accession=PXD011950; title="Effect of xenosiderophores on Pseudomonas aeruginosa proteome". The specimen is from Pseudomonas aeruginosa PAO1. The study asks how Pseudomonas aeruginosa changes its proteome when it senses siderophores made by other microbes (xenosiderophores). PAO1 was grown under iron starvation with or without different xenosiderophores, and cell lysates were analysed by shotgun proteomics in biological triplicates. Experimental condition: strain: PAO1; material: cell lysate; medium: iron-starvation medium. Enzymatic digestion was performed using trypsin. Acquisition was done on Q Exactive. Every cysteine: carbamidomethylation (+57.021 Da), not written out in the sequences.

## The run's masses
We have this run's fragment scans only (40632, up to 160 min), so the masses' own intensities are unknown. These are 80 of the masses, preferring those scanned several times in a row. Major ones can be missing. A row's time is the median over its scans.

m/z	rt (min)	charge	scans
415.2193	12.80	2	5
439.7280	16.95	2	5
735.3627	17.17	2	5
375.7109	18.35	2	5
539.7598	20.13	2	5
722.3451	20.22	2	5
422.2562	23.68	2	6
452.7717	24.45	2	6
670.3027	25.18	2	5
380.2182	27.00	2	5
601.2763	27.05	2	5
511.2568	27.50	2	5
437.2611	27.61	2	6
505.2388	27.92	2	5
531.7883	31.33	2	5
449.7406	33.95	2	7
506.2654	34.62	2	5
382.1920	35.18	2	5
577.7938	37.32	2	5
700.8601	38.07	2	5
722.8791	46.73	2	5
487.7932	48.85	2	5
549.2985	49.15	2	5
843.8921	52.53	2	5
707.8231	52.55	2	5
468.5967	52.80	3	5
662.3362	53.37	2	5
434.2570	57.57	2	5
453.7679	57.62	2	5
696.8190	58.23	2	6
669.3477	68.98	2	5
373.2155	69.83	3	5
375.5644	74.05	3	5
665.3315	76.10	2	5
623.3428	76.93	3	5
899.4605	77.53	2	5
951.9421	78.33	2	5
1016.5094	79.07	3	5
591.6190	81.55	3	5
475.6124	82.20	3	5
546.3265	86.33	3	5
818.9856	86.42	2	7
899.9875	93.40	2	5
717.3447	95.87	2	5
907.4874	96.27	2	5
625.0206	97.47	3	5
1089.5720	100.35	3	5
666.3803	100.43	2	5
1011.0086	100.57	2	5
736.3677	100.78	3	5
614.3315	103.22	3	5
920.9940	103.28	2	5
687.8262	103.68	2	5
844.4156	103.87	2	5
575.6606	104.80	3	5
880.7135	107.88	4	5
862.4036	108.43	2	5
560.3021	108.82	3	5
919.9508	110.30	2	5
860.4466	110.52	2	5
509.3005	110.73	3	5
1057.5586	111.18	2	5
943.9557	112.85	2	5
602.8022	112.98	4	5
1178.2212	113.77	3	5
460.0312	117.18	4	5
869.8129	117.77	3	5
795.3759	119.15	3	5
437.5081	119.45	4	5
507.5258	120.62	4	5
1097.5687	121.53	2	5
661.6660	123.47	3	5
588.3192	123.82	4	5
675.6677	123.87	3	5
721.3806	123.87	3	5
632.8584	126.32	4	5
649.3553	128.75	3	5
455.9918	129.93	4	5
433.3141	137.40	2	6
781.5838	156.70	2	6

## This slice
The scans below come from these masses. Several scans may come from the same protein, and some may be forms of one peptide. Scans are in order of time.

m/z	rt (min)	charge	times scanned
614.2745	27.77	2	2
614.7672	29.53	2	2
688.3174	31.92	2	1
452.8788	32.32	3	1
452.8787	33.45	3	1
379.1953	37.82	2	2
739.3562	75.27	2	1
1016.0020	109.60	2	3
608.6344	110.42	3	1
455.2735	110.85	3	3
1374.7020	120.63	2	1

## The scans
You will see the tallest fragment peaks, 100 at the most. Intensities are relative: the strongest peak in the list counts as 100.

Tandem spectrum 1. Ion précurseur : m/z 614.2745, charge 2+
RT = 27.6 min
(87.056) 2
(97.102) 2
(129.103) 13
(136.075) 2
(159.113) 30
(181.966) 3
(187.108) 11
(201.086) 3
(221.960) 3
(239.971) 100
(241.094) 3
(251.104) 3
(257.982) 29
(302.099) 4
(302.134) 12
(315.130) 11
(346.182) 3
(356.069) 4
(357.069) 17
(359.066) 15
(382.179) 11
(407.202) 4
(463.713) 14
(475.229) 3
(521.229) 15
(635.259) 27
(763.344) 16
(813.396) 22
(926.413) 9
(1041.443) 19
ID: SVDYKCENGR (confidence 99%)
Source protein: Membrane-bound lysozyme inhibitor of C-type lysozyme (mliC, Q9I574)
Explained peaks: 87.06 is immonium N | 136.08 is immonium Y | 159.11 is a2 | 187.11 is b2 | 302.13 is b3 | 346.18 is y3 | 382.18 is y6^2 | 463.71 is y7^2 | 475.23 is y4 | 521.23 is y8^2 | 635.26 is y5 | 763.34 is y6 | 926.41 is y7 | 1041.44 is y8

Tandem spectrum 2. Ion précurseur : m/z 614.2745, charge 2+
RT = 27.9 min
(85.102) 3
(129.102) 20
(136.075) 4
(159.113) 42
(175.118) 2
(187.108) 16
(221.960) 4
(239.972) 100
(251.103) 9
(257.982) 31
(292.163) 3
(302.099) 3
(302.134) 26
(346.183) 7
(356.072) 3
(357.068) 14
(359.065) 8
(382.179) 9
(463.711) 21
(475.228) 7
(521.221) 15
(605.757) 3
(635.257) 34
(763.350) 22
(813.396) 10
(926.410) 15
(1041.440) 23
Same precursor as scan 1 and at about the same time. Shared peaks include that scan's y4, y5, y6, y6^2, y7, y7^2, y8 and y8^2.
ID: SVDYKCENGR (confidence 99%)
Source protein: Membrane-bound lysozyme inhibitor of C-type lysozyme (mliC, Q9I574)
Explained peaks: 136.08 is immonium Y | 159.11 is a2 | 175.12 is y1 | 187.11 is b2 | 292.16 is internal-YK | 302.13 is b3 | 346.18 is y3 | 382.18 is y6^2 | 463.71 is y7^2 | 475.23 is y4 | 521.22 is y8^2 | 605.76 is precursor-17^2 | 635.26 is y5 | 763.35 is y6 | 926.41 is y7 | 1041.44 is y8

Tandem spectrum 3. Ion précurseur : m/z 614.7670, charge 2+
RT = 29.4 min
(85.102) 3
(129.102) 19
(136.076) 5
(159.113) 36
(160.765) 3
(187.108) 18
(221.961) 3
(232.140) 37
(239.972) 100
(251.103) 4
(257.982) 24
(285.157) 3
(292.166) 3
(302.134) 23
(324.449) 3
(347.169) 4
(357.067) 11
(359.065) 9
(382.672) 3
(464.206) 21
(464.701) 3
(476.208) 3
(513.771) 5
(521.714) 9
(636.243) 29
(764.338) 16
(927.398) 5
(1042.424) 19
Against scan 1, the neutral mass is about 0.99 Da heavier. Shared peaks include scan 1's b2 and b3. Moved by the same mass, divided by the ion's charge: scan 1's y3 to 347.17, y4 to 476.21, y5 to 636.24, y6 to 764.34, y6^2 to 382.67.
ID: SVDYKCEN[+0.9840]GR (confidence 99%)
Source protein: Membrane-bound lysozyme inhibitor of C-type lysozyme (mliC, Q9I574)
Explained peaks: 136.08 is immonium Y | 159.11 is a2 | 187.11 is b2 | 232.14 is y2 | 292.17 is internal-YK | 302.13 is b3 | 347.17 is y3 | 382.67 is y6^2 | 464.21 is y7^2 | 476.21 is y4 | 521.71 is y8^2 | 636.24 is y5 | 764.34 is y6 | 927.40 is y7 | 1042.42 is y8

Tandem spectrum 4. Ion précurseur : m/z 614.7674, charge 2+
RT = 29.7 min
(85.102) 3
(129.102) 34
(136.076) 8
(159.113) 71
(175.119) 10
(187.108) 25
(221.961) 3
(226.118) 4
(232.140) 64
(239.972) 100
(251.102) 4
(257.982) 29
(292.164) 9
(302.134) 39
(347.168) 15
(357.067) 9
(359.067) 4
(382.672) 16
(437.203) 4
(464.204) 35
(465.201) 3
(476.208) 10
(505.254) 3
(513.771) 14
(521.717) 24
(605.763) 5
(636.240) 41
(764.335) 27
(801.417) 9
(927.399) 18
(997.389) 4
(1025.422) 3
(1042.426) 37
The same precursor as scan 3 and at about the same time. Shared peaks include scan 3's y4, y5, y6, y6^2, y7, y7^2, y8 and y8^2.
ID: SVDYKCEN[+0.9840]GR (confidence 99%)
Source protein: Membrane-bound lysozyme inhibitor of C-type lysozyme (mliC, Q9I574)
Explained peaks: 136.08 is immonium Y | 159.11 is a2 | 175.12 is y1 | 187.11 is b2 | 232.14 is y2 | 292.16 is internal-YK | 302.13 is b3 | 347.17 is y3 | 382.67 is y6^2 | 437.20 is a4 | 464.20 is y7^2 | 465.20 is b4 | 476.21 is y4 | 521.72 is y8^2 | 605.76 is precursor-18^2 | 636.24 is y5 | 764.34 is y6 | 927.40 is y7 | 997.39 is b8 | 1042.43 is y8

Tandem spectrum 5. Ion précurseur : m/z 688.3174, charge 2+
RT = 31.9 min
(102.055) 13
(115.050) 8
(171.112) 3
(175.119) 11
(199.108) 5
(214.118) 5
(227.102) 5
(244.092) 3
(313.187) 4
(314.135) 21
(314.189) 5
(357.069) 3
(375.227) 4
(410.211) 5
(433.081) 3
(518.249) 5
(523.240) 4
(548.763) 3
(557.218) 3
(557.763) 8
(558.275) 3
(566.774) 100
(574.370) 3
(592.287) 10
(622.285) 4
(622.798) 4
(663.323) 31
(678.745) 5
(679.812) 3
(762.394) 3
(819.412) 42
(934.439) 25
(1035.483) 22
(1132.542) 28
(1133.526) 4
ID: GGEPTDGVACKER (confidence 99%)
Source protein: Membrane-bound lysozyme inhibitor of C-type lysozyme (mliC, Q9I574)
Explained peaks: 102.06 is immonium E | 115.05 is b2 | 171.11 is internal-VA | 175.12 is y1 | 199.11 is internal-PT | 227.10 is internal-EP | 244.09 is b3 | 314.14 is internal-PTD | 410.21 is y7^2 | 518.25 is y9^2 | 557.22 is b6 | 557.76 is y10-18^2 | 566.77 is y10^2 | 592.29 is y4 | 622.29 is y11-18^2 | 663.32 is y5 | 762.39 is y6 | 819.41 is y7 | 934.44 is y8 | 1035.48 is y9 | 1132.54 is y10

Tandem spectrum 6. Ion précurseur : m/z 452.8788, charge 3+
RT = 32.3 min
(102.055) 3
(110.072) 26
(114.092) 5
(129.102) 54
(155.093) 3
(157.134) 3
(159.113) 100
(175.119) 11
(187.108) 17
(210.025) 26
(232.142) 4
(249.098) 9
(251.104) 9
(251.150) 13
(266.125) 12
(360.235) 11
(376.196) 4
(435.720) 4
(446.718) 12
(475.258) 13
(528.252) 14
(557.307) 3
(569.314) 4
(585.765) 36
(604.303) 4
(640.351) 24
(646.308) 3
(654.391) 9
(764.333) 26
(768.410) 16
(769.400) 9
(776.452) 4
Relative to scan 4, this peptide measures about 128.09 Da heavier. The peaks in common include that scan's b2. Moved by the same mass, divided by the ion's charge: that scan's y2 to 360.24 (y3 here), y3 to 475.26 (y4 here), y4 to 604.30 (y5 here), y5 to 764.33 (y6 here), y6^2 to 446.72 (y7^2 here).
ID: SVDYKCEN[+0.9840]GRK (confidence 98%)
Source protein: Membrane-bound lysozyme inhibitor of C-type lysozyme (mliC, Q9I574)
Explained peaks: 102.06 is immonium E | 129.10 is y1-18 | 159.11 is a2 | 187.11 is b2 | 360.24 is y3 | 446.72 is y7^2 | 475.26 is y4 | 528.25 is y8^2 | 585.77 is y9^2 | 604.30 is y5 | 764.33 is y6

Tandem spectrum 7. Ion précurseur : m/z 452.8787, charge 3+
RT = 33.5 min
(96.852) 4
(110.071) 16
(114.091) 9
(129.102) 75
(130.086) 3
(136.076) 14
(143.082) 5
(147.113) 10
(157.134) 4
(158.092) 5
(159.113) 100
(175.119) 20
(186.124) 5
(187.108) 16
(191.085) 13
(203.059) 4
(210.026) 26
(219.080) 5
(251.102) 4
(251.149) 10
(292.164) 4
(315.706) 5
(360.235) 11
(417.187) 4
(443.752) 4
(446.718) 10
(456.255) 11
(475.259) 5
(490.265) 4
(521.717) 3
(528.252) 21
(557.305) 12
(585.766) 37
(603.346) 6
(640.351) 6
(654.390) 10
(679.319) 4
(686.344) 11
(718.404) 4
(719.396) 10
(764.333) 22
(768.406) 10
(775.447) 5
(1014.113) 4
The same precursor as scan 6. The peaks in common include scan 6's b2, y3, y4, y6, y7^2, y8^2 and y9^2.
ID: SVDYKCEN[+0.9840]GRK (confidence 98%)
Source protein: Membrane-bound lysozyme inhibitor of C-type lysozyme (mliC, Q9I574)
Explained peaks: 129.10 is y1-18 | 130.09 is y1-17 | 136.08 is immonium Y | 147.11 is y1 | 159.11 is a2 | 187.11 is b2 | 292.16 is internal-YK | 360.24 is y3 | 446.72 is y7^2 | 475.26 is y4 | 528.25 is y8^2 | 585.77 is y9^2 | 764.33 is y6

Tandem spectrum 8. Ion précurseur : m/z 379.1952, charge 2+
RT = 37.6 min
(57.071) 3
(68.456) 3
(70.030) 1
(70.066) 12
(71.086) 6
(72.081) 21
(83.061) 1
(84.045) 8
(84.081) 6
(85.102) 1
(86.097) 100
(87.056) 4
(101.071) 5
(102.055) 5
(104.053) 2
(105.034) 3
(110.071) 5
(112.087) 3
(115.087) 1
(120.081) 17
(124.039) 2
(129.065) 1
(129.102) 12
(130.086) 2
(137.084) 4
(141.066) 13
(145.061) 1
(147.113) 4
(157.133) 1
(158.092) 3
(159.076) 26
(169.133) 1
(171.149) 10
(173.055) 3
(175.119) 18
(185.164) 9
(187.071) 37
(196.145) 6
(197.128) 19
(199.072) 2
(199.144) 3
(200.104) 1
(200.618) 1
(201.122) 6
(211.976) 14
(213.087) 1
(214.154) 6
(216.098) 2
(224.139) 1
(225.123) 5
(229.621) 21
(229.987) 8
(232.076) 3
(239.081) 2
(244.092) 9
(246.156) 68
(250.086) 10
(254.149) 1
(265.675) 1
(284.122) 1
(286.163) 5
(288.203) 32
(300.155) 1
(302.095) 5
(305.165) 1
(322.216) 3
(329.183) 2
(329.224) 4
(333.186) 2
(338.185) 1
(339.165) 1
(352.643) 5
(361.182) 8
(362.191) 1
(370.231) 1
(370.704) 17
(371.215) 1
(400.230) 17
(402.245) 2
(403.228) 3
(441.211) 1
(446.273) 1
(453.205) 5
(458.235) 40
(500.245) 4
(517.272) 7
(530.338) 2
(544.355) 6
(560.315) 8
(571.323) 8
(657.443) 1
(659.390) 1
ID: GELPDAR (confidence 95%)
Source protein: Carboxymuconolactone decarboxylase-like domain-containing protein (PA2331, Q9I1E7)
Explained peaks: 70.07 is immonium P | 84.05 is immonium E-18 | 86.10 is immonium L/I | 102.06 is immonium E | 112.09 is immonium R-17 | 158.09 is y1-17 | 159.08 is a2 | 175.12 is y1 | 187.07 is b2 | 213.09 is internal-PD | 229.62 is y4^2 | 246.16 is y2 | 284.12 is internal-PDA | 286.16 is y5^2 | 300.16 is b3 | 361.18 is y3 | 441.21 is y4-17 | 458.24 is y4 | 571.32 is y5

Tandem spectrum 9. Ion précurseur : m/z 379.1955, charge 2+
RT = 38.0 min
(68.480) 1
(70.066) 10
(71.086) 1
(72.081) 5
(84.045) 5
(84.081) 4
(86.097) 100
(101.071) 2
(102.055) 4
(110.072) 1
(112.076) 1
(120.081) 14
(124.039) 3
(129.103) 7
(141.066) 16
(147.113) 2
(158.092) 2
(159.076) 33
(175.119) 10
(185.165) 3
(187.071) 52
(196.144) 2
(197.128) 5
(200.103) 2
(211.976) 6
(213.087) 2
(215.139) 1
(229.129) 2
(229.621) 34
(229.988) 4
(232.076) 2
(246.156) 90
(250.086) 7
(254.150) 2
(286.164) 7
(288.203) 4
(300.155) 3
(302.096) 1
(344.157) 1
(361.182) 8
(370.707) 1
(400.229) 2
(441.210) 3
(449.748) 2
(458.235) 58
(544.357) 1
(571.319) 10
Same precursor as scan 8 and at about the same time. Shared peaks include scan 8's b3, y1, y2, y3, y4, y4^2, y5 and y5^2.
ID: GELPDAR (confidence 99%)
Source protein: Carboxymuconolactone decarboxylase-like domain-containing protein (PA2331, Q9I1E7)
Explained peaks: 70.07 is immonium P | 84.05 is immonium E-18 | 86.10 is immonium L/I | 102.06 is immonium E | 158.09 is y1-17 | 159.08 is a2 | 175.12 is y1 | 187.07 is b2 | 213.09 is internal-PD | 229.13 is y2-17 | 229.62 is y4^2 | 246.16 is y2 | 286.16 is y5^2 | 300.16 is b3 | 344.16 is y3-17 | 361.18 is y3 | 441.21 is y4-17 | 458.24 is y4 | 571.32 is y5

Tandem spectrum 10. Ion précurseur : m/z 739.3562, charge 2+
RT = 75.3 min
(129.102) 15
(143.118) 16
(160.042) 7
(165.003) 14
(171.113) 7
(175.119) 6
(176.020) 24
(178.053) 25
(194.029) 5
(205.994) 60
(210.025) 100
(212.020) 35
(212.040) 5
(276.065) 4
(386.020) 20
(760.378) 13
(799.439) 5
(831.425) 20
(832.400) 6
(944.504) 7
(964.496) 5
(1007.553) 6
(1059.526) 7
ID: unassigned

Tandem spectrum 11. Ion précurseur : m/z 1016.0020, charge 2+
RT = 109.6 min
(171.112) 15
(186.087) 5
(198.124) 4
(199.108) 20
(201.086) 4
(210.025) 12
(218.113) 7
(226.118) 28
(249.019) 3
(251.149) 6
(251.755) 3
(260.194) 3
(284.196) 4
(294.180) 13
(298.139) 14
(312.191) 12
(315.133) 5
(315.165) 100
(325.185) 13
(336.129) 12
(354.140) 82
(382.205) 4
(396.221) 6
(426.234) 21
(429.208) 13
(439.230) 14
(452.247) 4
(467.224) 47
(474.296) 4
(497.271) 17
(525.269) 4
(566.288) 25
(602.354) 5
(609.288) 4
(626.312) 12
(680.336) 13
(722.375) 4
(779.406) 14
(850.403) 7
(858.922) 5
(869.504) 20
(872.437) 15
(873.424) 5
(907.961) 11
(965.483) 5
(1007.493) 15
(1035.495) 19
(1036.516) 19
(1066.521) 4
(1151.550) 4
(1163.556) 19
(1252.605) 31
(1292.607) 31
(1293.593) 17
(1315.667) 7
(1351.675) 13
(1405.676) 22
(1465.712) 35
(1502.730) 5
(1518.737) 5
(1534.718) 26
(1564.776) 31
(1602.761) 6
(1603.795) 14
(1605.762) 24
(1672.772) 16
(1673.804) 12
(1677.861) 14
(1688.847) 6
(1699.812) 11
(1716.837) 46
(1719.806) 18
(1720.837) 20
ID: TPLNAELEQYRWTNPQA (confidence 99%)
Source protein: Carboxymuconolactone decarboxylase-like domain-containing protein (PA2331, Q9I1E7)
Explained peaks: 171.11 is a2 | 186.09 is internal-NA | 198.12 is internal-PQ-28 | 199.11 is b2 | 201.09 is y2-17 | 218.11 is y2 | 226.12 is internal-PQ | 284.20 is a3 | 294.18 is b3-18 | 298.14 is y3-17 | 312.19 is b3 | 315.17 is y3 | 325.19 is internal-PLN | 396.22 is internal-PLNA | 426.23 is b4 | 429.21 is y4 | 497.27 is b5 | 525.27 is internal-PLNAE | 609.29 is b6-17 | 626.31 is b6 | 722.38 is b7-17 | 850.40 is b14-17^2 | 858.92 is b14^2 | 872.44 is y7 | 965.48 is y16^2 | 1007.49 is precursor-17^2 | 1035.50 is y8 | 1163.56 is y9 | 1292.61 is y10 | 1315.67 is b11 | 1405.68 is y11 | 1534.72 is y12 | 1605.76 is y13 | 1699.81 is b14-17 | 1716.84 is b14 | 1719.81 is y14
Looks chimeric with: SEHIVNVTDASFEQDVLK (2+), giving 260.19 is y2 | 354.14 is b3 | 467.22 is b4 | 566.29 is b5 | 602.35 is y5 | 680.34 is b6 | 779.41 is b7 | 1151.55 is y10 | 1252.61 is y11 | 1351.68 is y12 | 1465.71 is y13 | 1564.78 is y14 | 1677.86 is y15

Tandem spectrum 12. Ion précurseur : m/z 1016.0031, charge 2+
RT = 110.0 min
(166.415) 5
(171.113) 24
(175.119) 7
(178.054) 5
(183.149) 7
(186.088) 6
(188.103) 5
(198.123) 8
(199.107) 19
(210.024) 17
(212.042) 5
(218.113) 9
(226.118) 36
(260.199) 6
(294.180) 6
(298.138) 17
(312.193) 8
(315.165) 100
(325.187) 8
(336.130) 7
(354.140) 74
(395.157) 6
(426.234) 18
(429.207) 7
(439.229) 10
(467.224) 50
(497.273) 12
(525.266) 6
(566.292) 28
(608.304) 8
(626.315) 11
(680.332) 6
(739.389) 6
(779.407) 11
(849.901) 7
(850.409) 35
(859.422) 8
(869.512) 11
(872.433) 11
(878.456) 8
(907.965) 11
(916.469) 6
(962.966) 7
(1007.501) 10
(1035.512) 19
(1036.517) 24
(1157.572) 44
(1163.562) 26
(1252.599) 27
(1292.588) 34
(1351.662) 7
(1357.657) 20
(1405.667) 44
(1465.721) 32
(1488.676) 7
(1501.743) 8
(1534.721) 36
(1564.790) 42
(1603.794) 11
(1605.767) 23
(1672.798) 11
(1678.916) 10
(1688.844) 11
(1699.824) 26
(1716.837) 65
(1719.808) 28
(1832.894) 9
The same precursor as scan 11 and at about the same time. Recurring here: that scan's y7, y8, y9, y10, y11, y12, y13 and y14.
ID: TPLNAELEQYRWTNPQA (confidence 99%)
Source protein: Carboxymuconolactone decarboxylase-like domain-containing protein (PA2331, Q9I1E7)
Explained peaks: 171.11 is a2 | 186.09 is internal-NA | 198.12 is internal-PQ-28 | 199.11 is b2 | 218.11 is y2 | 226.12 is internal-PQ | 294.18 is b3-18 | 298.14 is y3-17 | 312.19 is b3 | 315.17 is y3 | 325.19 is internal-PLN | 426.23 is b4 | 429.21 is y4 | 497.27 is b5 | 525.27 is internal-PLNAE | 608.30 is b6-18 | 626.32 is b6 | 739.39 is b7 | 849.90 is b14-18^2 | 850.41 is b14-17^2 | 872.43 is y7 | 962.97 is b16-17^2 | 1007.50 is precursor-17^2 | 1035.51 is y8 | 1036.52 is y8 isotope | 1163.56 is y9 | 1292.59 is y10 | 1405.67 is y11 | 1501.74 is b12 | 1534.72 is y12 | 1605.77 is y13 | 1688.84 is a14 | 1699.82 is b14-17 | 1716.84 is b14 | 1719.81 is y14 | 1832.89 is y15

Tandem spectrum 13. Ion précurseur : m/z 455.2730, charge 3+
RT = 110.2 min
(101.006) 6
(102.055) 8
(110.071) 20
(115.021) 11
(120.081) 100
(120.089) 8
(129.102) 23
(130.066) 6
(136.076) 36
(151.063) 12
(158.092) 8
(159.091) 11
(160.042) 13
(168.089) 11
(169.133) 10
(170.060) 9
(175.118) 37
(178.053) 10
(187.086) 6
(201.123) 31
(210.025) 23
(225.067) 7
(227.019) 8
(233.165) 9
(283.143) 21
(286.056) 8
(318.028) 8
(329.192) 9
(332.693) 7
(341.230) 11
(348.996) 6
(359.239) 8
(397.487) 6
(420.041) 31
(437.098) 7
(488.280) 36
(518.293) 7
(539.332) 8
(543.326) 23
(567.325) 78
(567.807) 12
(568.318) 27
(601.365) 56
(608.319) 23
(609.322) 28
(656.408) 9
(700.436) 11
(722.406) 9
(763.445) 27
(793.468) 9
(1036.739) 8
ID: ARLPEPVIEALR (confidence 99%)
Source protein: Carboxymuconolactone decarboxylase-like domain-containing protein (PA2331, Q9I1E7)
Explained peaks: 102.06 is immonium E | 158.09 is y1-17 | 175.12 is y1 | 332.69 is b6^2 | 341.23 is b3 | 359.24 is y3 | 488.28 is y4 | 539.33 is a5 | 567.33 is b5 | 601.37 is y5 | 700.44 is y6 | 763.45 is b7

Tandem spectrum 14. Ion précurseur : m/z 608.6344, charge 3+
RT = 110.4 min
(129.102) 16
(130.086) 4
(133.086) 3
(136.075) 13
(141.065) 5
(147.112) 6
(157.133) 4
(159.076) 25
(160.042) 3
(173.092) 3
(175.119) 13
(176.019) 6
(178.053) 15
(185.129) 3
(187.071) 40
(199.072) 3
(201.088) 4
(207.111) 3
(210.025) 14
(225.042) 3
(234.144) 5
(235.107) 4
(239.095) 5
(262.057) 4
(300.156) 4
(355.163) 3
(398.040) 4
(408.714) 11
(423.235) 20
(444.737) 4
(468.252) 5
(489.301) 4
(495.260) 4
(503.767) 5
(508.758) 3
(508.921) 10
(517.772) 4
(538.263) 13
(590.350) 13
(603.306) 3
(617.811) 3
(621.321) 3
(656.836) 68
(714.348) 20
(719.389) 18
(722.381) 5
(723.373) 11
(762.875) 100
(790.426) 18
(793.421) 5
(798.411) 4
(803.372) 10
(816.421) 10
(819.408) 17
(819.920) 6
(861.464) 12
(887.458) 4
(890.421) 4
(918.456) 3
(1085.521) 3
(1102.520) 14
Relative to scan 9, this peptide measures about 1066.50 Da heavier. The peaks in common include scan 9's b2, b3 and y1. Moved by the same mass, divided by the ion's charge: scan 9's y4^2 to 762.88 (y13^2 here).
ID: GELPDARYEALADFTR (confidence 99%)
Source protein: Carboxymuconolactone decarboxylase-like domain-containing protein (PA2331, Q9I1E7)
Explained peaks: 136.08 is immonium Y | 157.13 is internal-AL-28 | 159.08 is a2 | 173.09 is internal-EA-28 | 175.12 is y1 | 185.13 is internal-AL | 187.07 is b2 | 201.09 is internal-EA | 300.16 is b3 | 423.24 is y3 | 508.92 is y13^3 | 538.26 is y4 | 621.32 is y10^2 | 656.84 is y11^2 | 714.35 is y12^2 | 722.38 is y6 | 762.88 is y13^2 | 793.42 is y7 | 1085.52 is y9 | 1102.52 is b10

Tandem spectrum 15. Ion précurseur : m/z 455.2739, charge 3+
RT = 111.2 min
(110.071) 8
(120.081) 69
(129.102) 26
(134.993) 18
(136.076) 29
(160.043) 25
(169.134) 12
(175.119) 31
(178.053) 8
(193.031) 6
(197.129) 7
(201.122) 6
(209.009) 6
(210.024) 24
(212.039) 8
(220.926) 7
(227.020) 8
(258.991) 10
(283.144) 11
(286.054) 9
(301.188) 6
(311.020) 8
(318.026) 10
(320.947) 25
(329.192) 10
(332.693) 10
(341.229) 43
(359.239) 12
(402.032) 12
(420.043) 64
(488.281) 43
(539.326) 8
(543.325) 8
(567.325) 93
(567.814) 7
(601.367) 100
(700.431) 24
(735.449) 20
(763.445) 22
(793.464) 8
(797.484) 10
Same precursor as scan 13. Recurring here: that scan's b5, b6^2, b7, y1, y3, y4, y5 and y6.
ID: ARLPEPVIEALR (confidence 99%)
Source protein: Carboxymuconolactone decarboxylase-like domain-containing protein (PA2331, Q9I1E7)
Explained peaks: 169.13 is internal-PV-28 | 175.12 is y1 | 197.13 is internal-PV | 301.19 is y5^2 | 332.69 is b6^2 | 341.23 is b3 | 359.24 is y3 | 488.28 is y4 | 539.33 is a5 | 567.33 is b5 | 601.37 is y5 | 700.43 is y6 | 735.45 is a7 | 763.45 is b7 | 797.48 is y7

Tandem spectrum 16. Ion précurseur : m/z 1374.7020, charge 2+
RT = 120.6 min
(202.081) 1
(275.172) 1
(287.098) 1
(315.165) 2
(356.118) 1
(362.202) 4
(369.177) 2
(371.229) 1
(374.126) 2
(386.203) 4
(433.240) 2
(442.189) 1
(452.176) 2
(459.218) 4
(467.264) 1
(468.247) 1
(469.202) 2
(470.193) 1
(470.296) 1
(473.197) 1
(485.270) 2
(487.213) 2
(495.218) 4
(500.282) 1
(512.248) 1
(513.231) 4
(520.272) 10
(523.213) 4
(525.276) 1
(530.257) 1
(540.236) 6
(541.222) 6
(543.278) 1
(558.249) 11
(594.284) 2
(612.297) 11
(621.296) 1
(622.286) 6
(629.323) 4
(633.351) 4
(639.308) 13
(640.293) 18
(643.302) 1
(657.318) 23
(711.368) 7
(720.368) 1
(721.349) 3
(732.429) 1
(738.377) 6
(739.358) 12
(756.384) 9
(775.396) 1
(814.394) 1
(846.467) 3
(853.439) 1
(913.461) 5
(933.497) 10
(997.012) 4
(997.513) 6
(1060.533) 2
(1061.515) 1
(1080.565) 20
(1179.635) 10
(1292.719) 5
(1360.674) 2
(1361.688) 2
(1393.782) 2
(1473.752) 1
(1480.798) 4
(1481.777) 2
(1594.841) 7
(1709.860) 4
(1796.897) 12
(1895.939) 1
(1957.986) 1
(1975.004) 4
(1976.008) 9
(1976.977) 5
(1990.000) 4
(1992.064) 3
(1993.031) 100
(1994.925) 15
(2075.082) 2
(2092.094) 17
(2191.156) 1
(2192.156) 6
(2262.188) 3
ID: GDNSLAVVPVSDNSTLVFSNVISASGAK (confidence 99%)
Source protein: Membrane-bound lysozyme inhibitor of C-type lysozyme (mliC, Q9I574)
Explained peaks: 202.08 is internal-NS | 275.17 is y3 | 287.10 is b3 | 315.17 is internal-NSL | 356.12 is b4-18 | 362.20 is y4 | 371.23 is internal-SLAV | 374.13 is b4 | 386.20 is internal-NSLA | 433.24 is y5 | 459.22 is a5 | 469.20 is b5-18 | 487.21 is b5 | 513.23 is internal-PVSDN | 520.27 is y6 | 530.26 is a6 | 540.24 is b6-18 | 541.22 is b6-17 | 558.25 is b6 | 629.32 is a7 | 633.35 is y7 | 639.31 is b7-18 | 640.29 is b7-17 | 657.32 is b7 | 732.43 is y8 | 738.38 is b8-18 | 739.36 is b8-17 | 756.38 is b8 | 846.47 is y9 | 853.44 is b9 | 933.50 is y10 | 997.01 is y20^2 | 997.51 is y20^2 isotope | 1080.57 is y11 | 1179.64 is y12 | 1292.72 is y13 | 1480.80 is y15 | 1594.84 is y16 | 1709.86 is y17 | 1796.90 is y18 | 1975.00 is y20-18 | 1976.01 is y20-17 | 1993.03 is y20 | 2092.09 is y21 | 2191.16 is y22 | 2262.19 is y23

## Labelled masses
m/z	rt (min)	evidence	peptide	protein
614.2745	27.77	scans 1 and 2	SVDYKCENGR	mliC
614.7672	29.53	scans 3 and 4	SVDYKCEN[+0.9840]GR	mliC
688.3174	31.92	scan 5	GGEPTDGVACKER	mliC
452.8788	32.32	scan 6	SVDYKCEN[+0.9840]GRK	mliC
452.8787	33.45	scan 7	SVDYKCEN[+0.9840]GRK	mliC
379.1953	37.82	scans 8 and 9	GELPDAR	Carboxymuconolactone decarboxylase-like domain-containing protein (Q9I1E7)
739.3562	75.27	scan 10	unlabelled	-
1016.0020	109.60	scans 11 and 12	TPLNAELEQYRWTNPQA	Carboxymuconolactone decarboxylase-like domain-containing protein (Q9I1E7)
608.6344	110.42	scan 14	GELPDARYEALADFTR	Carboxymuconolactone decarboxylase-like domain-containing protein (Q9I1E7)
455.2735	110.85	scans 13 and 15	ARLPEPVIEALR	Carboxymuconolactone decarboxylase-like domain-containing protein (Q9I1E7)
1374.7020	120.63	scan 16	GDNSLAVVPVSDNSTLVFSNVISASGAK	mliC

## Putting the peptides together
- Scans 1, 2, 3, 4, 5, 6, 7 and 16: 4 peptides of Membrane-bound lysozyme inhibitor of C-type lysozyme (mliC, Q9I574). These scans cover residues 46-56, 65-92 and 115-127 of its 127 residues.
- Scans 8, 9, 11, 12, 13, 14 and 15: 4 peptides of Carboxymuconolactone decarboxylase-like domain-containing protein (PA2331, Q9I1E7). These scans cover residues 92-103, 106-121 and 170-186 of its 186 residues.